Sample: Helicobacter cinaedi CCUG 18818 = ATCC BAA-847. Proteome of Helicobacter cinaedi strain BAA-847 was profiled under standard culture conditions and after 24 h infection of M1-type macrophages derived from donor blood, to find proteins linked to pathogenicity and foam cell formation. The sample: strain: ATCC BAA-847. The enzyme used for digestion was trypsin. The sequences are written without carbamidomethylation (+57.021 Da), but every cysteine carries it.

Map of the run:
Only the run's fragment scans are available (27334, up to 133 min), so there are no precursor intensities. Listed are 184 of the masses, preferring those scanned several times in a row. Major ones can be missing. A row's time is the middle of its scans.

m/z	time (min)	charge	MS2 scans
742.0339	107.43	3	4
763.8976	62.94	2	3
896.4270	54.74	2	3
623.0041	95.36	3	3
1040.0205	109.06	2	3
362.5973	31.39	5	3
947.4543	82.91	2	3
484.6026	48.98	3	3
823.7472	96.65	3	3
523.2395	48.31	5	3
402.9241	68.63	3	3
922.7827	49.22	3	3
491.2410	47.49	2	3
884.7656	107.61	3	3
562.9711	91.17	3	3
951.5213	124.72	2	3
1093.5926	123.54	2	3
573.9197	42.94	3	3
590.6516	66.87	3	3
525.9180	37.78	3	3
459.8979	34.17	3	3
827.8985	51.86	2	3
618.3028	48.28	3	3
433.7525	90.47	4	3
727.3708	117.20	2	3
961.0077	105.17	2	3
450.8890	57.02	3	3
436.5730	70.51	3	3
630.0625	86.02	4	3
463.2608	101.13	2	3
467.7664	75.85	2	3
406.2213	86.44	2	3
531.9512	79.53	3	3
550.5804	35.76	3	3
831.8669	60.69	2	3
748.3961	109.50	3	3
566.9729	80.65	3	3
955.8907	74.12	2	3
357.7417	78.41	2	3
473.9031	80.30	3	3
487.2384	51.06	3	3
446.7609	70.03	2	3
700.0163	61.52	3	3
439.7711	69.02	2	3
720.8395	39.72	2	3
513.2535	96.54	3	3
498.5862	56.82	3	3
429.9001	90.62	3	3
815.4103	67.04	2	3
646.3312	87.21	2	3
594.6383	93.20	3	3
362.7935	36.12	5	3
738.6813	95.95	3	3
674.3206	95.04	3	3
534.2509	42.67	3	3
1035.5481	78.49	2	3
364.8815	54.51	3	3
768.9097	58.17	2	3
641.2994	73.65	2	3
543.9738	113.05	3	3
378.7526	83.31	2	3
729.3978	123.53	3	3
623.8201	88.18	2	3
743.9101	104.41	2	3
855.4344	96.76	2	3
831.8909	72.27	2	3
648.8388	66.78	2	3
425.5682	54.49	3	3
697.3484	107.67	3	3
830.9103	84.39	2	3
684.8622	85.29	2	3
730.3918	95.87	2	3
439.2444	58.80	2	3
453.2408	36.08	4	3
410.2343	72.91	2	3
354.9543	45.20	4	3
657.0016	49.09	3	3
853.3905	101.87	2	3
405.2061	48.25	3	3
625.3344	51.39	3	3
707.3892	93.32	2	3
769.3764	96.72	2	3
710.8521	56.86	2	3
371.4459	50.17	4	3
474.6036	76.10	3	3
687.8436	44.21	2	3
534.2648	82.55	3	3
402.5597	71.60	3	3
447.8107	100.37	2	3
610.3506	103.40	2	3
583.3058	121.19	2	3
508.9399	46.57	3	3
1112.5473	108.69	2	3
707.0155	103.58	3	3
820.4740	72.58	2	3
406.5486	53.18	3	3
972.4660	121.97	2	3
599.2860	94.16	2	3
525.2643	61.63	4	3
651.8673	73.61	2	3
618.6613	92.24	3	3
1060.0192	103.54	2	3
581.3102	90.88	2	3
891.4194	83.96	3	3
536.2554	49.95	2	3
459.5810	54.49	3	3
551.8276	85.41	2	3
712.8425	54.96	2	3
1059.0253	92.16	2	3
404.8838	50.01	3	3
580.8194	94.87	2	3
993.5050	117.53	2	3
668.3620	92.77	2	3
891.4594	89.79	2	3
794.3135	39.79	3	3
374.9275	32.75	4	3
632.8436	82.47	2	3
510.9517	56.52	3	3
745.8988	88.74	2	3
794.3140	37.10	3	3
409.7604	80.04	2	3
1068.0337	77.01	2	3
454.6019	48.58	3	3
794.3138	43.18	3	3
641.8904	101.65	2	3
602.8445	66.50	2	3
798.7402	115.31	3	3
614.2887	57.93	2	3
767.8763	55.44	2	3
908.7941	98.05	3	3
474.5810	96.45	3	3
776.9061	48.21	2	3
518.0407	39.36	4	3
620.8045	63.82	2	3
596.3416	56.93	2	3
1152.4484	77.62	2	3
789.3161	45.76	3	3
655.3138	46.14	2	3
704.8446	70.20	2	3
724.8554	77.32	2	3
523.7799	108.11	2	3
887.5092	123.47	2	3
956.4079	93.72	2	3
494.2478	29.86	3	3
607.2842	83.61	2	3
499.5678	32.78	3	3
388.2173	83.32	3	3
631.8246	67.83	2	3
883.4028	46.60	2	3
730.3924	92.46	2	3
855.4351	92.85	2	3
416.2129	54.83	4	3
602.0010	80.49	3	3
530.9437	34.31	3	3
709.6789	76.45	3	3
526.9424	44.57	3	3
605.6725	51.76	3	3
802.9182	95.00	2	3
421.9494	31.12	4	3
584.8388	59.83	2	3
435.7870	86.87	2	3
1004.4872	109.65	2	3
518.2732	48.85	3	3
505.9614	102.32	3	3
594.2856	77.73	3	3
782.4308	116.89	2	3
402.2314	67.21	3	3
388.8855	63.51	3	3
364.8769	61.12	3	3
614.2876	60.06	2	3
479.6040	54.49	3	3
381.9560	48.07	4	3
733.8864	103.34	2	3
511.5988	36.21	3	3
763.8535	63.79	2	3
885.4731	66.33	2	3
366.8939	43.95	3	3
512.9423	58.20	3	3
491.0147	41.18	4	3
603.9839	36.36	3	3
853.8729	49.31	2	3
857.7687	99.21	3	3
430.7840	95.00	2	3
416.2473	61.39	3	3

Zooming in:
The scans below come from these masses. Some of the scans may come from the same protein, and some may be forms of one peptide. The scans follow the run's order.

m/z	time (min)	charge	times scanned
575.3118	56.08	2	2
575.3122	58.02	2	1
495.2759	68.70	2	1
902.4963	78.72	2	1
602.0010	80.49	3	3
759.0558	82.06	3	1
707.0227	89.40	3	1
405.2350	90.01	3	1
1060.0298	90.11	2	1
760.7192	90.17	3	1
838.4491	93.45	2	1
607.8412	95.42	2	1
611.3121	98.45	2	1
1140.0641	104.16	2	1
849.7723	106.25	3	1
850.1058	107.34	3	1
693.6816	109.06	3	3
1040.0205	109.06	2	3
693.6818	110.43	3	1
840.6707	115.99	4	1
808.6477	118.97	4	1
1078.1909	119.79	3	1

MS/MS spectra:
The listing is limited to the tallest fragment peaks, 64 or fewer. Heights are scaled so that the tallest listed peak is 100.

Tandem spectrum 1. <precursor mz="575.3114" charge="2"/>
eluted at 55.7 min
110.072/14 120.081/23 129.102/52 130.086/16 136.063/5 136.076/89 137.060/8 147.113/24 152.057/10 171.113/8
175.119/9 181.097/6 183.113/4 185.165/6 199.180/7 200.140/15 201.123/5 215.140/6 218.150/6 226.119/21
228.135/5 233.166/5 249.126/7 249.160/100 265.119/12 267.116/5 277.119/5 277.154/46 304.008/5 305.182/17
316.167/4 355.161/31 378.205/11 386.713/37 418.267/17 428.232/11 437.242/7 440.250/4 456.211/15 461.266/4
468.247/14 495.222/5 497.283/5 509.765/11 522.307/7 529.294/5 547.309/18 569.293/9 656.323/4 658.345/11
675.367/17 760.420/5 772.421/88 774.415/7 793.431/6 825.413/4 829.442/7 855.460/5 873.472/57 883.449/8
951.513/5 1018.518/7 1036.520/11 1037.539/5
Peaks accounted for: 147.113 (y1 +K) | 218.150 (y2 +A) | 305.182 (y3 +S) | 418.267 (y4 +I) | 547.309 (y5 +E) | 675.367 (y6 +Q) | 772.421 (y7 +P) | 386.713 (y7 2+) | 873.472 (y8 +T) | 437.242 (y8 2+) | 1036.520 (y9 +Y) | 277.154 (b2 +IY) | 378.205 (b3 +T) | 129.102 (y1-H2O) | 130.086 (y1-NH3) | 200.140 (y2-H2O) | 201.123 (y2-NH3) | 529.294 (y5-H2O) | 658.345 (y6-NH3) | 855.460 (y8-H2O) | 428.232 (y8-H2O 2+) | 1018.518 (y9-H2O) | 509.765 (y9-H2O 2+) | 249.160 (a2) | 226.119 (internal PQ) | 265.119 (internal YT) | 355.161 (internal PQE) | 456.211 (internal TPQE) | 468.247 (internal PQEI) | 136.076 (immonium Y)
Interpretation: IYTPQEISAK
ID confidence: confident, 99%
From: Chaperone protein DnaK (dnaK, A0AAI8MM49)

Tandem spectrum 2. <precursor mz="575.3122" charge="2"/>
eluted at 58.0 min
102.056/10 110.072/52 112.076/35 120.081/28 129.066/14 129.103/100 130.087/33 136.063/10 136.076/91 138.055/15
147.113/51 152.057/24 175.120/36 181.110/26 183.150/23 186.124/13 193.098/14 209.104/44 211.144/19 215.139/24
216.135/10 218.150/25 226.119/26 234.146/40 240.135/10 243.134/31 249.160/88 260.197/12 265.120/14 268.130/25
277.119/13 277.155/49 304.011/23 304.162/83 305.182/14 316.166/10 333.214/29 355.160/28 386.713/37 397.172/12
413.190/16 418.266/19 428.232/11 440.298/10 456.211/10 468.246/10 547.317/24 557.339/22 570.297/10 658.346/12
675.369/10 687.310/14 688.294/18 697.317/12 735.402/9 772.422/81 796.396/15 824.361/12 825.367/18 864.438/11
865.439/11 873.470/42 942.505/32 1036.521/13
Same precursor as scan 1, but 2 min later. The peaks in common include scan 1's y1, y2, y3, y4, y6, y7, y7 2+ and y8.
Peaks accounted for: 147.113 (y1 +K) | 218.150 (y2 +A) | 305.182 (y3 +S) | 418.266 (y4 +I) | 675.369 (y6 +QE) | 772.422 (y7 +P) | 386.713 (y7 2+) | 873.470 (y8 +T) | 277.155 (b2 +IY) | 129.103 (y1-H2O) | 130.087 (y1-NH3) | 658.346 (y6-NH3) | 428.232 (y8-H2O 2+) | 249.160 (a2) | 355.160 (internal PQE) | 456.211 (internal TPQE) | 468.246 (internal PQEI) | 102.056 (immonium E) | 136.076 (immonium Y)
Interpretation: IYTPQEISAK
ID confidence: confident, 99%
From: Chaperone protein DnaK (dnaK, A0AAI8MM49)

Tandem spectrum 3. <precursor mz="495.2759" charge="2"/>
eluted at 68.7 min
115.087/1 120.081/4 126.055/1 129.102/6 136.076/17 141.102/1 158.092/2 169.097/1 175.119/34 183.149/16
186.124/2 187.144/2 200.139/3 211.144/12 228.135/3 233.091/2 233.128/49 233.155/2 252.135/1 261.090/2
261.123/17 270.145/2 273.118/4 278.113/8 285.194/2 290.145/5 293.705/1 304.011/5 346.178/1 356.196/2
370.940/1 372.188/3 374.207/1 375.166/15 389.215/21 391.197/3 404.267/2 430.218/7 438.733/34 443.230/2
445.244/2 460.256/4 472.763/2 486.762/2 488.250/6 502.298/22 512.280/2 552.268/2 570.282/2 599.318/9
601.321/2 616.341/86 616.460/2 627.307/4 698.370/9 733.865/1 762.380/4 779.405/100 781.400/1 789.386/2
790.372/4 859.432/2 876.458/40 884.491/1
Peaks accounted for: 175.119 (y1 +R) | 290.145 (y2 +D) | 389.215 (y3 +V) | 502.298 (y4 +I) | 616.341 (y5 +N) | 779.405 (y6 +Y) | 876.458 (y7 +P) | 438.733 (y7 2+) | 211.144 (b2 +LP) | 374.207 (b3 +Y) | 488.250 (b4 +N) | 158.092 (y1-NH3) | 273.118 (y2-NH3) | 372.188 (y3-NH3) | 599.318 (y5-NH3) | 762.380 (y6-NH3) | 859.432 (y7-NH3) | 430.218 (y7-NH3 2+) | 356.196 (b3-H2O) | 183.149 (a2) | 460.256 (a4) | 486.762 (p-NH3 2+) | 200.139 (internal NI-CO) | 228.135 (internal NI) | 233.128 (internal PY-CO) | 261.123 (internal PY) | 278.113 (internal YN) | 375.166 (internal PYN) | 391.197 (internal YNI) | 136.076 (immonium Y)
Interpretation: LPYNIVDR
ID confidence: confident, 99%
From: Chaperone protein DnaK (dnaK, A0AAI8MM49)

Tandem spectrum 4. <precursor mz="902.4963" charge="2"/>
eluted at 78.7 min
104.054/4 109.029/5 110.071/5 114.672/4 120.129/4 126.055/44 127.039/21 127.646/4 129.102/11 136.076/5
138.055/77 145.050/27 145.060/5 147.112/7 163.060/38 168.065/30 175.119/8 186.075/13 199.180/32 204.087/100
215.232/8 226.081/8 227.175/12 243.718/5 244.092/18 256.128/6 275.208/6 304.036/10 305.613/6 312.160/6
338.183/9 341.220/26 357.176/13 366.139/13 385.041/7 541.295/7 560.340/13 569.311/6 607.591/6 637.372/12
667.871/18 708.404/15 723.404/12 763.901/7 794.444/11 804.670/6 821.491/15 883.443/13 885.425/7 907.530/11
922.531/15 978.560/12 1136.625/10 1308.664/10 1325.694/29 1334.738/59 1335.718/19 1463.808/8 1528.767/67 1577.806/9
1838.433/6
Peaks accounted for: 147.112 (y1 +K) | 275.208 (y2 +K) | 560.340 (y5 +GLD) | 723.404 (y6 +Y) | 794.444 (y7 +A) | 907.530 (y8 +L) | 978.560 (y9 +A) | 1136.625 (y11 +SA) | 1334.738 (y13 +PT) | 667.871 (y13 2+) | 1577.806 (y15 +NE) | 227.175 (b2 +II) | 341.220 (b3 +N) | 129.102 (y1-H2O) | 199.180 (a2) | 357.176 (internal INE) | 541.295 (internal PTSAAL) | 136.076 (immonium Y)
Interpretation: IINEPTSAALAYGLDKK
ID confidence: confident, 99%
From: Chaperone protein DnaK (dnaK, A0AAI8MM49)

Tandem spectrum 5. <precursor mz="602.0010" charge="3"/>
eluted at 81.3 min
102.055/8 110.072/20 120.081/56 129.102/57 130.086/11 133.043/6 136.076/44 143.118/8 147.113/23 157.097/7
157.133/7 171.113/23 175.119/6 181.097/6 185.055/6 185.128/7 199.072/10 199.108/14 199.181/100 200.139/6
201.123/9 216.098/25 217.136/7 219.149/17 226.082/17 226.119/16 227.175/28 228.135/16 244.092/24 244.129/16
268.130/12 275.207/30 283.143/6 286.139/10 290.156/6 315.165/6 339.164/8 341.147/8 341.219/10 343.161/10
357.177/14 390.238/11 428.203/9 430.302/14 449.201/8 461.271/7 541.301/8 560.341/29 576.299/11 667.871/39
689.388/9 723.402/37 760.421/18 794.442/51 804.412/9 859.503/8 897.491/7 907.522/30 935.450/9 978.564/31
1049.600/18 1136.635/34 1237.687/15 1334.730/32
The same neutral mass as scan 4, in a different charge state, but 3 min later. Shared peaks include scan 4's y5, y6, y7, y8, y9, y11, y13 and y13 2+.
Peaks accounted for: 147.113 (y1 +K) | 275.207 (y2 +K) | 390.238 (y3 +D) | 560.341 (y5 +GL) | 723.402 (y6 +Y) | 794.442 (y7 +A) | 907.522 (y8 +L) | 978.564 (y9 +A) | 1049.600 (y10 +A) | 1136.635 (y11 +S) | 1237.687 (y12 +T) | 1334.730 (y13 +P) | 667.871 (y13 2+) | 227.175 (b2 +II) | 341.219 (b3 +N) | 129.102 (y1-H2O) | 130.086 (y1-NH3) | 199.181 (a2) | 143.118 (internal GL-CO) | 157.133 (internal AL-CO) | 171.113 (internal GL) | 181.097 (internal PT-H2O) | 185.128 (internal AL) | 199.108 (internal PT) | 200.139 (internal IN-CO) | 216.098 (internal NE-CO) | 226.082 (internal NE-H2O) | 228.135 (internal IN) | 244.092 (internal NE) | 244.129 (internal DK) | 268.130 (internal PTS-H2O) | 286.139 (internal PTS) | 339.164 (internal INE-H2O) | 341.147 (internal NEP) | 357.177 (internal INE) | 449.201 (internal YGLD) | 541.301 (internal PTSAAL) | 102.055 (immonium E) | 136.076 (immonium Y)
Interpretation: IINEPTSAALAYGLDKK
ID confidence: confident, 99%
From: Chaperone protein DnaK (dnaK, A0AAI8MM49)
Another precursor seems to contribute: FVTHCNSCYFTMVAIDKEGK, 4+, precursor 602.53. Ions: 461.271 (y4) | 576.299 (y5) | 689.388 (y6) | 760.421 (y7)

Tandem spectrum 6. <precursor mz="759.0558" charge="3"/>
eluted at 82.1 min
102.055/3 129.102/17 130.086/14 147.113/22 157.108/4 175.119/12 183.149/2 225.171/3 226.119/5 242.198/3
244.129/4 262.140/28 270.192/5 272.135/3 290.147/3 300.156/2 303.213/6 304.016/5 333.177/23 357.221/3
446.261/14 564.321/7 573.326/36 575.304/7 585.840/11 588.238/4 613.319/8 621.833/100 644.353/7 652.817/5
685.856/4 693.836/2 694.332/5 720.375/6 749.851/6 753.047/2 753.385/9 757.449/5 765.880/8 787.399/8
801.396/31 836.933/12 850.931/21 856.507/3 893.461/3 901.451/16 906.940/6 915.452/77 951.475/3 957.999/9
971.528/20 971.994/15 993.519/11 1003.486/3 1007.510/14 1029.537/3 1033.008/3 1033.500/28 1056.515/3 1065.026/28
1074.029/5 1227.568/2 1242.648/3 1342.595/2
Peaks accounted for: 147.113 (y1 +K) | 262.140 (y2 +D) | 333.177 (y3 +A) | 446.261 (y4 +I) | 575.304 (y5 +E) | 1033.500 (y10) | 652.817 (y12 2+ +RN(+0.98)) | 1003.486 (y18 2+) | 270.192 (b2 +RL) | 644.353 (b5 +PYN) | 856.507 (b7 +IV) | 971.528 (b8 +D) | 564.321 (b9 2+ +R) | 1242.648 (b10 +N(+0.98)) | 621.833 (b10 2+) | 685.856 (b12 2+ +GA) | 765.880 (b13 2+ +C) | 801.396 (b14 2+ +A) | 850.931 (b15 2+ +V) | 915.452 (b16 2+ +E) | 971.994 (b17 2+ +I) | 1007.510 (b18 2+ +A) | 1065.026 (b19 2+ +D) | 129.102 (y1-H2O) | 130.086 (y1-NH3) | 244.129 (y2-H2O) | 175.119 (b3-H2O 2+) | 613.319 (b10-NH3 2+) | 906.940 (b16-NH3 2+) | 1056.515 (b19-NH3 2+) | 242.198 (a2) | 753.047 (p-H2O 3+) | 753.385 (p-NH3 3+) | 272.135 (internal DR) | 300.156 (internal AVE) | 102.055 (immonium E)
Interpretation: RLPYNIVDRN(+0.98)GACAVEIADK
ID confidence: confident, 99%
From: Chaperone protein DnaK (dnaK, A0AAI8MM49)

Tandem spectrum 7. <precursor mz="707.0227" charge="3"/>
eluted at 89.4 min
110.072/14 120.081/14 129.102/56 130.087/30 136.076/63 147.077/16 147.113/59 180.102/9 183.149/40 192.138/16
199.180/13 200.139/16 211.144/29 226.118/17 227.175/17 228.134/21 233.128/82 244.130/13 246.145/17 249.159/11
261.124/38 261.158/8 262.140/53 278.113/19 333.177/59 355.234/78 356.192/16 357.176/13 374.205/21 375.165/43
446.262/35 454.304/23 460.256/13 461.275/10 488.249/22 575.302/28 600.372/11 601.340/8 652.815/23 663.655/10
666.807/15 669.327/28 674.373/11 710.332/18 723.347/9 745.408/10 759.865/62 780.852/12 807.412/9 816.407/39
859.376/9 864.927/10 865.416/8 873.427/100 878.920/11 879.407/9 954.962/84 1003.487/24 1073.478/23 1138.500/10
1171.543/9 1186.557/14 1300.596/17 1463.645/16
Relative to scan 6, this peptide measures about 156.10 Da lighter. Recurring here: scan 6's y1, y2, y3, y4, y5, y12 2+ and y18 2+. Moved by the same mass, divided by the ion's charge: that scan's b5 to 488.249 (b4 here), b14 2+ to 723.347 (b13 2+ here).
Peaks accounted for: 147.113 (y1 +K) | 262.140 (y2 +D) | 333.177 (y3 +A) | 446.262 (y4 +I) | 575.302 (y5 +E) | 674.373 (y6 +V) | 745.408 (y7 +A) | 652.815 (y12 2+) | 710.332 (y13 2+ +D) | 759.865 (y14 2+ +V) | 816.407 (y15 2+ +I) | 873.427 (y16 2+ +N) | 954.962 (y17 2+ +Y) | 1003.487 (y18 2+ +P) | 669.327 (y18 3+) | 211.144 (b2 +LP) | 374.205 (b3 +Y) | 488.249 (b4 +N) | 601.340 (b5 +I) | 723.347 (b13 2+) | 129.102 (y1-H2O) | 130.087 (y1-NH3) | 244.130 (y2-H2O) | 183.149 (a2) | 460.256 (a4) | 200.139 (internal NI-CO) | 228.134 (internal NI) | 233.128 (internal PY-CO) | 261.124 (internal PY) | 278.113 (internal YN) | 375.165 (internal PYN) | 136.076 (immonium Y)
Interpretation: LPYNIVDRN(+0.98)GACAVEIADK
ID confidence: probable, 95%
From: Chaperone protein DnaK (dnaK, A0AAI8MM49)

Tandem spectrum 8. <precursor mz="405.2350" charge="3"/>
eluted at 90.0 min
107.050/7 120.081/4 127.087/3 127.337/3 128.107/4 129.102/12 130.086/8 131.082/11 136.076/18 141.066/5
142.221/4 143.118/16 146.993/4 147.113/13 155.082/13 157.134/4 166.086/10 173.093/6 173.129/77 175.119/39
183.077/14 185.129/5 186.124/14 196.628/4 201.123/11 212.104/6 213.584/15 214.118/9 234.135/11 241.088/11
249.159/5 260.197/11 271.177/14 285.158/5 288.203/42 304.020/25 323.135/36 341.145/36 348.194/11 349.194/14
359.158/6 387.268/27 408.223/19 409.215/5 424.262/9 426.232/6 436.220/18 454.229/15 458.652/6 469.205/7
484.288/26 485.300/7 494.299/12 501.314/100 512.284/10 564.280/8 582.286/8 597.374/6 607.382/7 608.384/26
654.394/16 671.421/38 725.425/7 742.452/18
Peaks accounted for: 175.119 (y1 +R) | 288.203 (y2 +L) | 387.268 (y3 +V) | 501.314 (y4 +N) | 671.421 (y6 +GL) | 742.452 (y7 +A) | 359.158 (b4) | 271.177 (y2-NH3) | 484.288 (y4-NH3) | 597.374 (y5-NH3) | 654.394 (y6-NH3) | 725.425 (y7-NH3) | 183.077 (b2-H2O) | 341.145 (b4-H2O) | 454.229 (b5-H2O) | 582.286 (b7-H2O) | 173.093 (a2) | 157.134 (internal IA-CO) | 185.129 (internal IA) | 186.124 (internal NV-CO) | 214.118 (internal NV) | 285.158 (internal GLN)
Interpretation: EAGTIAGLNVLR
ID confidence: confident, 99%
From: Chaperone protein DnaK (dnaK, A0AAI8MM49)

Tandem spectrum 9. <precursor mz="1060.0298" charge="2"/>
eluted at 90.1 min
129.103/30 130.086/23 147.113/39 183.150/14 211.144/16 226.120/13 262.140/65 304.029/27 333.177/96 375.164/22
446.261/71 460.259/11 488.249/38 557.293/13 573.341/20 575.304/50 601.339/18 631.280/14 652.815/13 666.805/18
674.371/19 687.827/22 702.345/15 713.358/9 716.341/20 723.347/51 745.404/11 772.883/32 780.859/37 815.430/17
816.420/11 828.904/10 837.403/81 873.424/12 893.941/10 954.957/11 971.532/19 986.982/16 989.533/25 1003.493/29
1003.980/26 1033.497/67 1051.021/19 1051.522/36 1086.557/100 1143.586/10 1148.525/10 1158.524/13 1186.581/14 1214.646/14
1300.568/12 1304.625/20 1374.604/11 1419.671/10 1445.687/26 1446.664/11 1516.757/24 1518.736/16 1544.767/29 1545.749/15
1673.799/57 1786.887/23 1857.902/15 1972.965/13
Same neutral mass as scan 7, at another charge. Shared peaks include scan 7's y5, y6, y7, y12 2+, y15 2+, y16 2+, y17 2+ and y18 2+.
Peaks accounted for: 147.113 (y1 +K) | 262.140 (y2 +D) | 333.177 (y3 +A) | 446.261 (y4 +I) | 575.304 (y5 +E) | 674.371 (y6 +V) | 745.404 (y7 +A) | 1033.497 (y10 +GAC) | 1148.525 (y11 +N(+0.98)) | 1304.625 (y12 +R) | 652.815 (y12 2+) | 1419.671 (y13 +D) | 1518.736 (y14 +V) | 816.420 (y15 2+ +I) | 873.424 (y16 2+ +N) | 954.957 (y17 2+ +Y) | 1003.493 (y18 2+ +P) | 211.144 (b2 +LP) | 488.249 (b4 +YN) | 601.339 (b5 +I) | 815.430 (b7 +VD) | 971.532 (b8 +R) | 1086.557 (b9 +N(+0.98)) | 1143.586 (b10 +G) | 687.827 (b12 2+ +AC) | 1445.687 (b13 +A) | 723.347 (b13 2+) | 1544.767 (b14 +V) | 772.883 (b14 2+) | 1673.799 (b15 +E) | 837.403 (b15 2+) | 1786.887 (b16 +I) | 893.941 (b16 2+) | 1857.902 (b17 +A) | 1972.965 (b18 +D) | 986.982 (b18 2+) | 129.103 (y1-H2O) | 130.086 (y1-NH3) | 557.293 (y5-H2O) | 183.150 (a2) | 460.259 (a4) | 573.341 (a5) | 1516.757 (a14) | 1051.021 (p-H2O 2+) | 1051.522 (p-NH3 2+) | 375.164 (internal PYN) | 702.345 (internal PYNIVD)
Interpretation: LPYNIVDRN(+0.98)GACAVEIADK
ID confidence: confident, 99%
From: Chaperone protein DnaK (dnaK, A0AAI8MM49)

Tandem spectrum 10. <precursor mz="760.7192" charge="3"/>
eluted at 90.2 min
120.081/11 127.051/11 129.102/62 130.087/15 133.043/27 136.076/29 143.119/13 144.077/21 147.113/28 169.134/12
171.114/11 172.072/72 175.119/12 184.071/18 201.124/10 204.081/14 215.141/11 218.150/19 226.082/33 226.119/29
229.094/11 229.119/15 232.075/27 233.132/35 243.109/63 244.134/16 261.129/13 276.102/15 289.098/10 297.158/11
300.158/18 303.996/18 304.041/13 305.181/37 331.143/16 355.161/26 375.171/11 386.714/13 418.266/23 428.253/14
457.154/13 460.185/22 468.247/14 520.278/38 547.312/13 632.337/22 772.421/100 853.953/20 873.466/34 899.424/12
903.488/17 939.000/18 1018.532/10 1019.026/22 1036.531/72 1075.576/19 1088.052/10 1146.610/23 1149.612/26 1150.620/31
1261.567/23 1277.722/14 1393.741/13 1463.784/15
Peaks accounted for: 147.113 (y1 +K) | 218.150 (y2 +A) | 305.181 (y3 +S) | 418.266 (y4 +I) | 547.312 (y5 +E) | 772.421 (y7 +PQ) | 386.714 (y7 2+) | 873.466 (y8 +T) | 1036.531 (y9 +Y) | 1149.612 (y10 +I) | 1277.722 (y11 +K) | 1463.784 (y13 +AD) | 1018.532 (y18 2+) | 172.072 (b2 +NG) | 243.109 (b3 +A) | 129.102 (y1-H2O) | 130.087 (y1-NH3) | 201.124 (y2-NH3) | 226.082 (b3-NH3) | 457.154 (b5-NH3) | 144.077 (a2) | 143.119 (internal AV-CO) | 171.114 (internal AV) | 204.081 (internal AC-CO) | 226.119 (internal PQ) | 229.119 (internal VE) | 232.075 (internal AC) | 289.098 (internal GAC) | 300.158 (internal AVE) | 331.143 (internal CAV) | 355.161 (internal PQE) | 428.253 (internal IADK) | 460.185 (internal CAVE) | 468.247 (internal PQEI) | 520.278 (internal DKIY) | 133.043 (immonium C(cam)) | 136.076 (immonium Y) | 1019.026 (y18 2+ iso1) | 1150.620 (y10 iso1)
Interpretation: NGACAVEIADKIYTPQEISAK at M+2
ID confidence: confident, 99%
From: Chaperone protein DnaK (dnaK, A0AAI8MM49)

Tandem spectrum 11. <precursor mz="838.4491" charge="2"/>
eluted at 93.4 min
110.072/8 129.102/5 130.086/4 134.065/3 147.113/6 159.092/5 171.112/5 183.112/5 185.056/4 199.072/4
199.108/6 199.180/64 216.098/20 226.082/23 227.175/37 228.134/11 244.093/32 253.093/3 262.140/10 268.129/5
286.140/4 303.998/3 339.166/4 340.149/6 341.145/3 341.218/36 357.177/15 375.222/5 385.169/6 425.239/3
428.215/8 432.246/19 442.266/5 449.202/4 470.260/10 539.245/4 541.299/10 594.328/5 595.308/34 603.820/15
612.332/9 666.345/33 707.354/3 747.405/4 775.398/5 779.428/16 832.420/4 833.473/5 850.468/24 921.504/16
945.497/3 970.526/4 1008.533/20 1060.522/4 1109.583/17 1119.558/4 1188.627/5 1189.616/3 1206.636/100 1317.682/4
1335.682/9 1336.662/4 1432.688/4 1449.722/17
Against scan 4, the neutral mass is about 128.09 Da lighter. Recurring here: scan 4's b2, b3 and y1. Moved by the same mass: that scan's y5 to 432.246 (y4 here), y6 to 595.308 (y5 here), y7 to 666.345 (y6 here), y8 to 779.428 (y7 here), y9 to 850.468 (y8 here).
Peaks accounted for: 147.113 (y1 +K) | 262.140 (y2 +D) | 375.222 (y3 +L) | 432.246 (y4 +G) | 595.308 (y5 +Y) | 666.345 (y6 +A) | 779.428 (y7 +L) | 850.468 (y8 +A) | 921.504 (y9 +A) | 1008.533 (y10 +S) | 1109.583 (y11 +T) | 1206.636 (y12 +P) | 603.820 (y12 2+) | 1335.682 (y13 +E) | 1449.722 (y14 +N) | 227.175 (b2 +II) | 341.218 (b3 +N) | 470.260 (b4 +E) | 129.102 (y1-H2O) | 130.086 (y1-NH3) | 1188.627 (y12-H2O) | 1189.616 (y12-NH3) | 1432.688 (y14-NH3) | 199.180 (a2) | 442.266 (a4) | 171.112 (internal GL) | 199.108 (internal PT) | 216.098 (internal NE-CO) | 226.082 (internal NE-H2O) | 228.134 (internal IN) | 244.093 (internal NE) | 268.129 (internal PTS-H2O) | 286.140 (internal PTS) | 339.166 (internal INE-H2O) | 341.145 (internal NEP) | 357.177 (internal INE) | 428.215 (internal PTSAA) | 449.202 (internal YGLD) | 541.299 (internal PTSAAL)
Interpretation: IINEPTSAALAYGLDK
ID confidence: confident, 99%
From: Chaperone protein DnaK (dnaK, A0AAI8MM49)

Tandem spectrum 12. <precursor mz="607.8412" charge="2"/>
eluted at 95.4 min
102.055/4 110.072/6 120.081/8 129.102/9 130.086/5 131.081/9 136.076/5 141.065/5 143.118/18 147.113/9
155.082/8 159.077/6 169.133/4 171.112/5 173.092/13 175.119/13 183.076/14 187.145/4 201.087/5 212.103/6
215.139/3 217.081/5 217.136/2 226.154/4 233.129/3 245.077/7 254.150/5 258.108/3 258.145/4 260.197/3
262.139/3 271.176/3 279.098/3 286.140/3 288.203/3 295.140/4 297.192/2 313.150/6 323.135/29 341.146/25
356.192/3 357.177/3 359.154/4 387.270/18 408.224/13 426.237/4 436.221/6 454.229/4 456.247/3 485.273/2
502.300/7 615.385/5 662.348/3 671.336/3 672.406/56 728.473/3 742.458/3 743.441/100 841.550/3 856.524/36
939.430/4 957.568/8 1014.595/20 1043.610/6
Relative to scan 8, this peptide measures about 0.98 Da heavier. The peaks in common include that scan's b4, y1, y2 and y3. Moved by the same mass: that scan's y4 to 502.300, y6 to 672.406, y7 to 743.441.
Peaks accounted for: 175.119 (y1 +R) | 288.203 (y2 +L) | 387.270 (y3 +V) | 502.300 (y4 +N(+0.98)) | 615.385 (y5 +L) | 672.406 (y6 +G) | 743.441 (y7 +A) | 856.524 (y8 +I) | 957.568 (y9 +T) | 1014.595 (y10 +G) | 201.087 (b2 +EA) | 258.108 (b3 +G) | 359.154 (b4 +T) | 271.176 (y2-NH3) | 485.273 (y4-NH3) | 183.076 (b2-H2O) | 341.146 (b4-H2O) | 454.229 (b5-H2O) | 102.055 (a1) | 173.092 (a2) | 131.081 (internal GT-CO) | 141.065 (internal GT-H2O) | 143.118 (internal GL-CO) | 159.077 (internal GT) | 171.112 (internal GL) | 187.145 (internal TI-CO) | 215.139 (internal TI) | 286.140 (internal GLN(+0.98)) | 357.177 (internal AGLN(+0.98))
Interpretation: EAGTIAGLN(+0.98)VLR
ID confidence: confident, 99%
From: Chaperone protein DnaK (dnaK, A0AAI8MM49)

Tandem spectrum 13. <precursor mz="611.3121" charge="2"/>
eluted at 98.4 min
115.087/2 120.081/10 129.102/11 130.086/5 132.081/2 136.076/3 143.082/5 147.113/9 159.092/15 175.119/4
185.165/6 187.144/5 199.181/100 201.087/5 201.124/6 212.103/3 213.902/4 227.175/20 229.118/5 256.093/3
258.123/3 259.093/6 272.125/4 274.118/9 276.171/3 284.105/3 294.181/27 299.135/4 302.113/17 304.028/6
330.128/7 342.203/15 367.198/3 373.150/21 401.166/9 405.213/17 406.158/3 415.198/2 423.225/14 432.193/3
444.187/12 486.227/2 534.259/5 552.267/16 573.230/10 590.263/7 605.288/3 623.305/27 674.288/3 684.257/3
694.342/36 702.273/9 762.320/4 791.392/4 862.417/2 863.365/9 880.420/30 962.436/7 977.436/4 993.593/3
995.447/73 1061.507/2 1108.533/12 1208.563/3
Peaks accounted for: 147.113 (y1 +K) | 294.181 (y2 +F) | 423.225 (y3 +E) | 552.267 (y4 +E) | 623.305 (y5 +A) | 694.342 (y6 +A) | 880.420 (y7 +W) | 995.447 (y8 +D) | 1108.533 (y9 +I) | 227.175 (b2 +II) | 342.203 (b3 +D) | 129.102 (y1-H2O) | 130.086 (y1-NH3) | 276.171 (y2-H2O) | 405.213 (y3-H2O) | 534.259 (y4-H2O) | 605.288 (y5-H2O) | 862.417 (y7-H2O) | 977.436 (y8-H2O) | 199.181 (a2) | 115.087 (internal AA-CO) | 143.082 (internal AA) | 201.087 (internal AE) | 201.124 (internal ID-CO) | 229.118 (internal ID) | 258.123 (internal WA) | 259.093 (internal EE) | 272.125 (internal AAE) | 274.118 (internal DW-CO) | 302.113 (internal DW) | 330.128 (internal AEE) | 373.150 (internal DWA) | 401.166 (internal AAEE) | 406.158 (internal EEF) | 415.198 (internal IDW) | 444.187 (internal DWAA) | 120.081 (immonium F) | 159.092 (immonium W)
Interpretation: IIDWAAEEFK
ID confidence: confident, 99%
From: Chaperone protein DnaK (dnaK, A0AAI8MM49)

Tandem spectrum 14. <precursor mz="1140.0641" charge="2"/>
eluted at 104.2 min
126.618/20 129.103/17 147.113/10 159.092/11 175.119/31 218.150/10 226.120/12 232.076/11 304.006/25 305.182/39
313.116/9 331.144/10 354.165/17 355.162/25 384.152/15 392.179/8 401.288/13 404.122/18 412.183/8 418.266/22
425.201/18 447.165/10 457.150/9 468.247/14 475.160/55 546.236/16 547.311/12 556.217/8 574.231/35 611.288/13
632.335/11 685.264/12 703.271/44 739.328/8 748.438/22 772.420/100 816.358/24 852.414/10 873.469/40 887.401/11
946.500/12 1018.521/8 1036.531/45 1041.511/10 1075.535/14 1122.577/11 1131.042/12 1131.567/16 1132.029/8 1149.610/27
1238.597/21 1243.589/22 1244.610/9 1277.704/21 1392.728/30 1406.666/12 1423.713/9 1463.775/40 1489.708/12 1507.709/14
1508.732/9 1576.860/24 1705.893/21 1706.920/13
Relative to scan 2, the neutral mass is about 1129.50 Da heavier. Shared peaks include that scan's y1, y2, y3, y4, y7 and y8. Moved by the same mass: that scan's b2 to 1406.666 (b13 here).
Peaks accounted for: 147.113 (y1 +K) | 218.150 (y2 +A) | 305.182 (y3 +S) | 418.266 (y4 +I) | 547.311 (y5 +E) | 772.420 (y7 +PQ) | 873.469 (y8 +T) | 1036.531 (y9 +Y) | 1149.610 (y10 +I) | 1277.704 (y11 +K) | 1392.728 (y12 +D) | 1463.775 (y13 +A) | 1576.860 (y14 +I) | 1705.893 (y15 +E) | 1018.521 (y18 2+ +CAV) | 404.122 (b4) | 475.160 (b5 +A) | 574.231 (b6 +V) | 703.271 (b7 +E) | 816.358 (b8 +I) | 887.401 (b9 +A) | 1243.589 (b12 +DKI) | 1406.666 (b13 +Y) | 1507.709 (b14 +T) | 129.103 (y1-H2O) | 457.150 (b5-H2O) | 556.217 (b6-H2O) | 685.264 (b7-H2O) | 1489.708 (b14-H2O) | 447.165 (a5) | 546.236 (a6) | 226.120 (internal PQ) | 232.076 (internal AC) | 331.144 (internal CAV) | 355.162 (internal PQE) | 468.247 (internal PQEI)
Interpretation: N(+0.98)GACAVEIADKIYTPQEISAK
ID confidence: confident, 98%
From: Chaperone protein DnaK (dnaK, A0AAI8MM49)

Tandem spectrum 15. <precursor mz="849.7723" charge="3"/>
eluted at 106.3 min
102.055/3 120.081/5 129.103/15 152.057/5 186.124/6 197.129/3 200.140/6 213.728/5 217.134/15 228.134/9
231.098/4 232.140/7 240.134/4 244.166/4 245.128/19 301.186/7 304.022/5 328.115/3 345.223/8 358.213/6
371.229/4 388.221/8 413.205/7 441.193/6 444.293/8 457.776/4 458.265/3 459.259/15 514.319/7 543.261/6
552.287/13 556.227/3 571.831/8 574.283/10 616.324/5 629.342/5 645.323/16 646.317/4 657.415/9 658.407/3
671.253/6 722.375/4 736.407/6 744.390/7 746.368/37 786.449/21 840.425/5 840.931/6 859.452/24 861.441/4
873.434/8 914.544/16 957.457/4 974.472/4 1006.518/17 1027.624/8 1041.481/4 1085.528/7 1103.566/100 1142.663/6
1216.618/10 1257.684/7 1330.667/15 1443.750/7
Peaks accounted for: 244.166 (y2 +PK) | 301.186 (y3 +G) | 388.221 (y4 +S) | 459.259 (y5 +A) | 574.283 (y6 +D) | 645.323 (y7 +A) | 746.368 (y8 +T) | 859.452 (y9 +I) | 1006.518 (y10 +F) | 1103.566 (y11 +P) | 552.287 (y11 2+) | 371.229 (b3 +KEL) | 458.265 (b4 +S) | 616.324 (b6 +SA) | 744.390 (b7 +Q) | 873.434 (b8 +E) | 974.472 (b9 +T) | 1216.618 (b11 +EI) | 1330.667 (b12 +N) | 1443.750 (b13 +L) | 722.375 (b13 2+) | 129.103 (y1-H2O) | 240.134 (b2-H2O) | 957.457 (b9-NH3) | 1085.528 (b10-H2O) | 543.261 (b10-H2O 2+) | 200.140 (internal IN-CO) | 217.134 (internal PF-CO) | 228.134 (internal IN) | 231.098 (internal ET) | 245.128 (internal PF) | 358.213 (internal LPF) | 102.055 (immonium E) | 120.081 (immonium F)
Interpretation: KELSSAQETEINLPFITADASGPK at M+1
ID confidence: confident, 99%
From: Chaperone protein DnaK (dnaK, A0AAI8MM49)

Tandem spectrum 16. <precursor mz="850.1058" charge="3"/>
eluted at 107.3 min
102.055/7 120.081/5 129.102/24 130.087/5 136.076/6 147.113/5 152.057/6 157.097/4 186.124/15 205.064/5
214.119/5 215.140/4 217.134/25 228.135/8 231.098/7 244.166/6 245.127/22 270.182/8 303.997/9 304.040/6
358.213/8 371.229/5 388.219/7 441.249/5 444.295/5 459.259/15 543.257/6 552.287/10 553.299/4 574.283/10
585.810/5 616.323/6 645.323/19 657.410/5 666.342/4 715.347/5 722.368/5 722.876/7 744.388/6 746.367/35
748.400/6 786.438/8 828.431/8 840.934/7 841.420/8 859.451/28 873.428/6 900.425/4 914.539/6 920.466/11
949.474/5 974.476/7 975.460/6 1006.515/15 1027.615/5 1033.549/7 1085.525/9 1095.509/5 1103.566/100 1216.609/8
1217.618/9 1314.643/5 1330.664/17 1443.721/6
Peaks accounted for: 147.113 (y1 +K) | 244.166 (y2 +P) | 388.219 (y4 +SG) | 459.259 (y5 +A) | 574.283 (y6 +D) | 645.323 (y7 +A) | 746.367 (y8 +T) | 859.451 (y9 +I) | 1006.515 (y10 +F) | 1103.566 (y11 +P) | 552.287 (y11 2+) | 371.229 (b3 +KEL) | 616.323 (b6 +SSA) | 744.388 (b7 +Q) | 873.428 (b8 +E) | 974.476 (b9 +T) | 1216.609 (b11 +EI) | 1330.664 (b12 +N) | 1443.721 (b13 +L) | 722.368 (b13 2+) | 129.102 (y1-H2O) | 130.087 (y1-NH3) | 441.249 (y5-H2O) | 828.431 (y16-H2O 2+) | 543.257 (b10-H2O 2+) | 215.140 (internal IT) | 217.134 (internal PF-CO) | 228.135 (internal IN) | 231.098 (internal ET) | 245.127 (internal PF) | 358.213 (internal LPF) | 102.055 (immonium E) | 120.081 (immonium F) | 722.876 (b13 2+ iso1) | 1217.618 (b11 iso1)
Interpretation: KELSSAQETEINLPFITADASGPK at M+2
ID confidence: confident, 99%
From: Chaperone protein DnaK (dnaK, A0AAI8MM49)

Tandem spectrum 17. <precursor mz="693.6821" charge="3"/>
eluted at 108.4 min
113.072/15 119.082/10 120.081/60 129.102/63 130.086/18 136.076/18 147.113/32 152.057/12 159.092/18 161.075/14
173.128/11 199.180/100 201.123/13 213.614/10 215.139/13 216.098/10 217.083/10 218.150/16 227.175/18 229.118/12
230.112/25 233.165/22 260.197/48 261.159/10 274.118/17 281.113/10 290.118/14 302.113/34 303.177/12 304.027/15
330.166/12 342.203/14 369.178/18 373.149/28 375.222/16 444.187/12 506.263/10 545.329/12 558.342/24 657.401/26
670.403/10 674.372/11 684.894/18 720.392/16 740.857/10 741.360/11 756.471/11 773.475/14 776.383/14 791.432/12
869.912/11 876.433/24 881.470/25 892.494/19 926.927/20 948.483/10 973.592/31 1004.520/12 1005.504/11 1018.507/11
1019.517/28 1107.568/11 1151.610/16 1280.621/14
Against scan 13, the neutral mass is about 857.41 Da heavier. The peaks in common include scan 13's b2, b3 and y1. Moved by the same mass: scan 13's y2 to 1151.610 (y10 here), y3 to 1280.621 (y11 here).
Peaks accounted for: 147.113 (y1 +K) | 260.197 (y2 +L) | 375.222 (y3 +D) | 545.329 (y5 +GI) | 674.372 (y6 +E) | 876.433 (y8 +SD) | 1004.520 (y9 +K) | 1151.610 (y10 +F) | 1280.621 (y11 +E) | 740.857 (y13 2+ +AE) | 776.383 (y14 2+ +A) | 926.927 (y16 2+ +DW) | 227.175 (b2 +II) | 342.203 (b3 +D) | 129.102 (y1-H2O) | 130.086 (y1-NH3) | 199.180 (a2) | 373.149 (internal DWA) | 444.187 (internal DWAA) | 120.081 (immonium F) | 159.092 (immonium W) | 741.360 (y13 2+ iso1)
Interpretation: IIDWAAEEFKSDEGIDLK
ID confidence: confident, 99%
From: Chaperone protein DnaK (dnaK, A0AAI8MM49)

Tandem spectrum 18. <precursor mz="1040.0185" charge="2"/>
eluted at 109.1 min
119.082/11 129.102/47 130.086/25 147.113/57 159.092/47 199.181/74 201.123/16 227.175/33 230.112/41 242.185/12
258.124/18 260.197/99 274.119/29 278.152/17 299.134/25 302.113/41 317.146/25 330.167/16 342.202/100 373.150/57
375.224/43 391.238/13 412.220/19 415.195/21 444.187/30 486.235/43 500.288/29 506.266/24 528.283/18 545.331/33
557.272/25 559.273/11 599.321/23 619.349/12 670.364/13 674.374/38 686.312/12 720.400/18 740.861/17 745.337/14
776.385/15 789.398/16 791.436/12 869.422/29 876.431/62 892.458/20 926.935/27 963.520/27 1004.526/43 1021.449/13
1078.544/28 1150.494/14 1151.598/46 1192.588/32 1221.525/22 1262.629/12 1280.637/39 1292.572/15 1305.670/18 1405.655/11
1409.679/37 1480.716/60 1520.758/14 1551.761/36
Same neutral mass as scan 17, in a different charge state. The peaks in common include scan 17's y6, y8, y9, y10, y11, y13 2+, y14 2+ and y16 2+.
Peaks accounted for: 147.113 (y1 +K) | 260.197 (y2 +L) | 375.224 (y3 +D) | 545.331 (y5 +GI) | 674.374 (y6 +E) | 789.398 (y7 +D) | 876.431 (y8 +S) | 1004.526 (y9 +K) | 1151.598 (y10 +F) | 1280.637 (y11 +E) | 1409.679 (y12 +E) | 1480.716 (y13 +A) | 740.861 (y13 2+) | 1551.761 (y14 +A) | 776.385 (y14 2+) | 869.422 (y15 2+ +W) | 926.935 (y16 2+ +D) | 227.175 (b2 +II) | 342.202 (b3 +D) | 528.283 (b4 +W) | 599.321 (b5 +A) | 1405.655 (b12) | 129.102 (y1-H2O) | 130.086 (y1-NH3) | 242.185 (y2-H2O) | 1262.629 (y11-H2O) | 199.181 (a2) | 500.288 (a4) | 258.124 (internal WA) | 274.119 (internal DW-CO) | 302.113 (internal DW) | 373.150 (internal DWA) | 415.195 (internal IDW) | 444.187 (internal DWAA) | 486.235 (internal IDWA) | 159.092 (immonium W)
Interpretation: IIDWAAEEFKSDEGIDLK
ID confidence: confident, 99%
From: Chaperone protein DnaK (dnaK, A0AAI8MM49)

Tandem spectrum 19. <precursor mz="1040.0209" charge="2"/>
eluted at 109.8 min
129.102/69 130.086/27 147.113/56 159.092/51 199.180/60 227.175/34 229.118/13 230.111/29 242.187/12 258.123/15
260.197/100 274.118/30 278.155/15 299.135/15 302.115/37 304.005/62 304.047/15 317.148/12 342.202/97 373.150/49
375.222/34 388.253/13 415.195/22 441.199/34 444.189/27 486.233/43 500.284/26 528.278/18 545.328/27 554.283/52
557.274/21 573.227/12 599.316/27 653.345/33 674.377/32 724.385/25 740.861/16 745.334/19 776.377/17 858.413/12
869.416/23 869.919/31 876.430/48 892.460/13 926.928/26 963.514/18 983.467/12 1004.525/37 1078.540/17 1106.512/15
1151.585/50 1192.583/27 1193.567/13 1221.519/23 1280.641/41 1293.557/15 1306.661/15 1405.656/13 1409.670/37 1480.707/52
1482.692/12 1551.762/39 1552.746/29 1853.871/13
The same neutral mass as scan 17, at another charge. Shared peaks include that scan's y6, y8, y9, y10, y11, y13 2+, y14 2+ and y16 2+.
Peaks accounted for: 147.113 (y1 +K) | 260.197 (y2 +L) | 375.222 (y3 +D) | 545.328 (y5 +GI) | 674.377 (y6 +E) | 876.430 (y8 +SD) | 1004.525 (y9 +K) | 1151.585 (y10 +F) | 1280.641 (y11 +E) | 1409.670 (y12 +E) | 1480.707 (y13 +A) | 740.861 (y13 2+) | 1551.762 (y14 +A) | 776.377 (y14 2+) | 869.416 (y15 2+ +W) | 926.928 (y16 2+ +D) | 983.467 (y17 2+ +I) | 227.175 (b2 +II) | 342.202 (b3 +D) | 528.278 (b4 +W) | 599.316 (b5 +A) | 1405.656 (b12) | 129.102 (y1-H2O) | 130.086 (y1-NH3) | 242.187 (y2-H2O) | 858.413 (y8-H2O) | 199.180 (a2) | 500.284 (a4) | 229.118 (internal ID) | 258.123 (internal WA) | 274.118 (internal DW-CO) | 302.115 (internal DW) | 373.150 (internal DWA) | 415.195 (internal IDW) | 444.189 (internal DWAA) | 486.233 (internal IDWA) | 159.092 (immonium W) | 869.919 (y15 2+ iso1)
Interpretation: IIDWAAEEFKSDEGIDLK
ID confidence: confident, 99%
From: Chaperone protein DnaK (dnaK, A0AAI8MM49)

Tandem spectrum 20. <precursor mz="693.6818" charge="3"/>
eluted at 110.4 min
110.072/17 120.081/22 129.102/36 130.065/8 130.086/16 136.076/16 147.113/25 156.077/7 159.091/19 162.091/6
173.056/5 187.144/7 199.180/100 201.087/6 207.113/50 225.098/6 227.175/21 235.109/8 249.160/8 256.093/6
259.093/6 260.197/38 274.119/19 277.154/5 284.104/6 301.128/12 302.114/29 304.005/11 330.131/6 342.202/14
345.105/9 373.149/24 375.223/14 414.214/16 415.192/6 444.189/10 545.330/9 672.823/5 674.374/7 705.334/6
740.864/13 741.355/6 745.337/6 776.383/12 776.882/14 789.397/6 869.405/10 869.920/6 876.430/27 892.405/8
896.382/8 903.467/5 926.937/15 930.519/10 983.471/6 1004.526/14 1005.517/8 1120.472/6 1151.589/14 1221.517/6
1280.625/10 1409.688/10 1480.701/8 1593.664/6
Same precursor as scan 17, but 2 min later. Shared peaks include that scan's y6, y8, y9, y10, y11, y13 2+, y14 2+ and y16 2+.
Peaks accounted for: 147.113 (y1 +K) | 260.197 (y2 +L) | 375.223 (y3 +D) | 545.330 (y5 +GI) | 674.374 (y6 +E) | 789.397 (y7 +D) | 876.430 (y8 +S) | 1004.526 (y9 +K) | 1151.589 (y10 +F) | 1280.625 (y11 +E) | 1409.688 (y12 +E) | 705.334 (y12 2+) | 1480.701 (y13 +A) | 740.864 (y13 2+) | 776.383 (y14 2+ +A) | 869.405 (y15 2+ +W) | 926.937 (y16 2+ +D) | 983.471 (y17 2+ +I) | 227.175 (b2 +II) | 342.202 (b3 +D) | 129.102 (y1-H2O) | 130.086 (y1-NH3) | 199.180 (a2) | 201.087 (internal AE) | 259.093 (internal EE) | 274.119 (internal DW-CO) | 302.114 (internal DW) | 330.131 (internal AEE) | 373.149 (internal DWA) | 444.189 (internal DWAA) | 120.081 (immonium F) | 159.091 (immonium W) | 776.882 (y14 2+ iso1)
Interpretation: IIDWAAEEFKSDEGIDLK
ID confidence: confident, 99%
From: Chaperone protein DnaK (dnaK, A0AAI8MM49)

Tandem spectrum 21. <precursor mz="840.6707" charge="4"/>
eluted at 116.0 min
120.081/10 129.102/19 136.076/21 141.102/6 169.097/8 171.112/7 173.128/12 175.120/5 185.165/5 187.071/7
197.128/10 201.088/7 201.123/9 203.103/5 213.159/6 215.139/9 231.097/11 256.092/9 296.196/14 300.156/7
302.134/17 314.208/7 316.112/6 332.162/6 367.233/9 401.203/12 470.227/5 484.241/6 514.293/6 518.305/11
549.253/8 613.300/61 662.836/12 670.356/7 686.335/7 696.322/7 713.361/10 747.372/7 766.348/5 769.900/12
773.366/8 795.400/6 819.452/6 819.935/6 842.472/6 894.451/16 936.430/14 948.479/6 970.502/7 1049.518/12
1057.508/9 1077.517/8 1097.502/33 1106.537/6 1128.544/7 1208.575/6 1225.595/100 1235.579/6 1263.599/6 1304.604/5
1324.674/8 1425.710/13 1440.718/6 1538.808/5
Peaks accounted for: 518.305 (y4) | 747.372 (y6 +ND) | 894.451 (y7 +F) | 1057.508 (y8 +Y) | 1128.544 (y9 +A) | 1225.595 (y10 +P) | 613.300 (y10 2+) | 1324.674 (y11 +V) | 662.836 (y11 2+) | 1425.710 (y12 +T) | 713.361 (y12 2+) | 1538.808 (y13 +I) | 769.900 (y13 2+) | 686.335 (b6) | 773.366 (b7 +S) | 936.430 (b8 +Y) | 1049.518 (b9 +L) | 1106.537 (b10 +G) | 1235.579 (b11 +E) | 129.102 (y1-H2O) | 1208.575 (y10-NH3) | 1304.604 (b12-H2O) | 141.102 (internal PA-CO) | 169.097 (internal PA) | 171.112 (internal LG) | 173.128 (internal VT-CO) | 185.165 (internal VI-CO) | 187.071 (internal DA) | 197.128 (internal VP) | 201.088 (internal AE) | 201.123 (internal VT) | 203.103 (internal TE-CO) | 213.159 (internal VI) | 215.139 (internal IT) | 231.097 (internal TE) | 296.196 (internal VIT-H2O) | 300.156 (internal LGE) | 302.134 (internal TEA) | 314.208 (internal VIT) | 316.112 (internal EDA) | 332.162 (internal PAY) | 401.203 (internal VTEA) | 120.081 (immonium F) | 136.076 (immonium Y)
Interpretation: LKEDAESYLGESVTEAVITVPAYFNDSQRK
ID confidence: confident, 99%
From: Chaperone protein DnaK (dnaK, A0AAI8MM49)

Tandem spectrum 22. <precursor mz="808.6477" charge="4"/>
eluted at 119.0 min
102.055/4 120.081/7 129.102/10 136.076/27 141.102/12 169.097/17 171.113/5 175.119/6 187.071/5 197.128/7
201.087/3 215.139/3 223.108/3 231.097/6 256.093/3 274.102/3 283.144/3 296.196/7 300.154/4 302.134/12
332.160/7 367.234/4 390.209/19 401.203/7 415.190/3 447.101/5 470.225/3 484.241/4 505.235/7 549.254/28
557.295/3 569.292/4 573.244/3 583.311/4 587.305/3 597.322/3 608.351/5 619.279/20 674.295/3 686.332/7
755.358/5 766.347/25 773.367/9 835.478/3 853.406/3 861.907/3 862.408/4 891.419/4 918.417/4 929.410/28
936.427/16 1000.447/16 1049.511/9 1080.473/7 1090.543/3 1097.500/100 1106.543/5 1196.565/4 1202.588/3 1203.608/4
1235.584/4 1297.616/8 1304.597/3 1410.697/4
Compared with scan 21, this peptide measures about 128.09 Da lighter. Recurring here: scan 21's b6, b7, b8, b9, b10 and b11. Shifted by that mass: scan 21's y4 to 390.209 (y3 here), y6 to 619.279 (y5 here), y7 to 766.347 (y6 here), y8 to 929.410 (y7 here), y9 to 1000.447 (y8 here).
Peaks accounted for: 175.119 (y1 +R) | 390.209 (y3 +SQ) | 505.235 (y4 +D) | 619.279 (y5 +N) | 766.347 (y6 +F) | 929.410 (y7 +Y) | 1000.447 (y8 +A) | 1097.500 (y9 +P) | 549.254 (y9 2+) | 1196.565 (y10 +V) | 1297.616 (y11 +T) | 1410.697 (y12 +I) | 557.295 (b5) | 686.332 (b6 +E) | 773.367 (b7 +S) | 936.427 (b8 +Y) | 1049.511 (b9 +L) | 1106.543 (b10 +G) | 1235.584 (b11 +E) | 861.907 (b16 2+) | 1080.473 (y9-NH3) | 755.358 (b7-H2O) | 918.417 (b8-H2O) | 1304.597 (b12-H2O) | 141.102 (internal PA-CO) | 169.097 (internal PA) | 171.113 (internal LG) | 187.071 (internal DA) | 197.128 (internal VP) | 201.087 (internal AE) | 215.139 (internal IT) | 231.097 (internal TE) | 256.093 (internal GES-H2O) | 274.102 (internal GES) | 300.154 (internal LGE) | 302.134 (internal TEA) | 332.160 (internal PAY) | 401.203 (internal VTEA) | 102.055 (immonium E) | 120.081 (immonium F) | 136.076 (immonium Y) | 862.408 (b16 2+ iso1)
Interpretation: LKEDAESYLGESVTEAVITVPAYFNDSQR
ID confidence: confident, 99%
From: Chaperone protein DnaK (dnaK, A0AAI8MM49)

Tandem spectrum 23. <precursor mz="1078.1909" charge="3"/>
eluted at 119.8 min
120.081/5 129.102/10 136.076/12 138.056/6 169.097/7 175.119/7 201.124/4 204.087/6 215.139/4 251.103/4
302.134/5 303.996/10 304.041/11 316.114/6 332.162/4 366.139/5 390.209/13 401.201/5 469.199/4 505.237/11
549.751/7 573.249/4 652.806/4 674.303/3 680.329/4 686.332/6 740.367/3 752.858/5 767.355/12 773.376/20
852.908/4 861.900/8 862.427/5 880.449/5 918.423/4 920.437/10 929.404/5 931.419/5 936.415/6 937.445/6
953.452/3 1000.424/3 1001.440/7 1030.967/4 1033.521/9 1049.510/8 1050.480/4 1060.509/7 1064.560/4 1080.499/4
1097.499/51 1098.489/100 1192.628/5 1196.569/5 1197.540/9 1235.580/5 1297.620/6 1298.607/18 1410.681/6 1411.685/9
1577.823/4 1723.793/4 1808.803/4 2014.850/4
Against scan 22, the neutral mass is about 0.99 Da heavier. Recurring here: that scan's b7, b8, b9, b11, b16 2+, y1, y3 and y4. Moved by the same mass, divided by the ion's charge: that scan's y8 to 1001.440, y9 to 1098.489, y9 2+ to 549.751, y10 to 1197.540, y11 to 1298.607.
Peaks accounted for: 175.119 (y1 +R) | 390.209 (y3 +SQ) | 505.237 (y4 +D) | 1001.440 (y8) | 1098.489 (y9 +P) | 549.751 (y9 2+) | 1197.540 (y10 +V) | 1298.607 (y11 +T) | 1411.685 (y12 +I) | 686.332 (b6) | 773.376 (b7 +S) | 936.415 (b8 +Y) | 1049.510 (b9 +L) | 1235.580 (b11 +GE) | 861.900 (b16 2+) | 918.423 (b8-H2O) | 652.806 (b12-H2O 2+) | 752.858 (b14-H2O 2+) | 852.908 (b16-H2O 2+) | 169.097 (internal PA) | 201.124 (internal VT) | 215.139 (internal IT) | 251.103 (internal SY) | 302.134 (internal TEA) | 316.114 (internal EDA) | 332.162 (internal PAY) | 401.201 (internal VTEA) | 120.081 (immonium F) | 136.076 (immonium Y)
Interpretation: LKEDAESYLGESVTEAVITVPAYFN(+0.98)DSQR
ID confidence: likely, 80%
Alternatives: something else (unlikely, 20%)
From: Chaperone protein DnaK (dnaK, A0AAI8MM49), if the peptide is right

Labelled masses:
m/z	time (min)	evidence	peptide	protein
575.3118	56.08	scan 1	IYTPQEISAK	dnaK
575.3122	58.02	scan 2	IYTPQEISAK	dnaK
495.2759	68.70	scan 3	LPYNIVDR	dnaK
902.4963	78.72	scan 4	IINEPTSAALAYGLDKK	dnaK
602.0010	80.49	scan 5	IINEPTSAALAYGLDKK	dnaK
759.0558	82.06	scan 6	RLPYNIVDRN(+0.98)GACAVEIADK	dnaK
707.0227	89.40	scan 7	LPYNIVDRN(+0.98)GACAVEIADK	dnaK
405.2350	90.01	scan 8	EAGTIAGLNVLR	dnaK
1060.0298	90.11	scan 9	LPYNIVDRN(+0.98)GACAVEIADK	dnaK
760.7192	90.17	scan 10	NGACAVEIADKIYTPQEISAK at M+2	dnaK
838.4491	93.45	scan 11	IINEPTSAALAYGLDK	dnaK
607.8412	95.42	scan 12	EAGTIAGLN(+0.98)VLR	dnaK
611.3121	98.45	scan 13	IIDWAAEEFK	dnaK
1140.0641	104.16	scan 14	N(+0.98)GACAVEIADKIYTPQEISAK	dnaK
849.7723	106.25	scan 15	KELSSAQETEINLPFITADASGPK at M+1	dnaK
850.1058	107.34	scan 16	KELSSAQETEINLPFITADASGPK at M+2	dnaK
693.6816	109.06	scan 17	IIDWAAEEFKSDEGIDLK	dnaK
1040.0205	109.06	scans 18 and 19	IIDWAAEEFKSDEGIDLK	dnaK
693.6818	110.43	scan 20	IIDWAAEEFKSDEGIDLK	dnaK
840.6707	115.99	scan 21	LKEDAESYLGESVTEAVITVPAYFNDSQRK	dnaK
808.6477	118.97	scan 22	LKEDAESYLGESVTEAVITVPAYFNDSQR	dnaK
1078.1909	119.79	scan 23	LKEDAESYLGESVTEAVITVPAYFN(+0.98)DSQR (uncertain)	dnaK, if the peptide is right

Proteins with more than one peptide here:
- Scans 1, 2, 3, 4, 5, 6, 7, 8, 9, 10, 11, 12, 13, 14, 15, 16, 17, 18, 19, 20, 21 and 22: 13 peptides of Chaperone protein DnaK (dnaK, A0AAI8MM49). These scans cover residues 88-117, 122-151, 155-183, 230-247 and 265-288 of its 625 residues. Scan 23 may belong here too.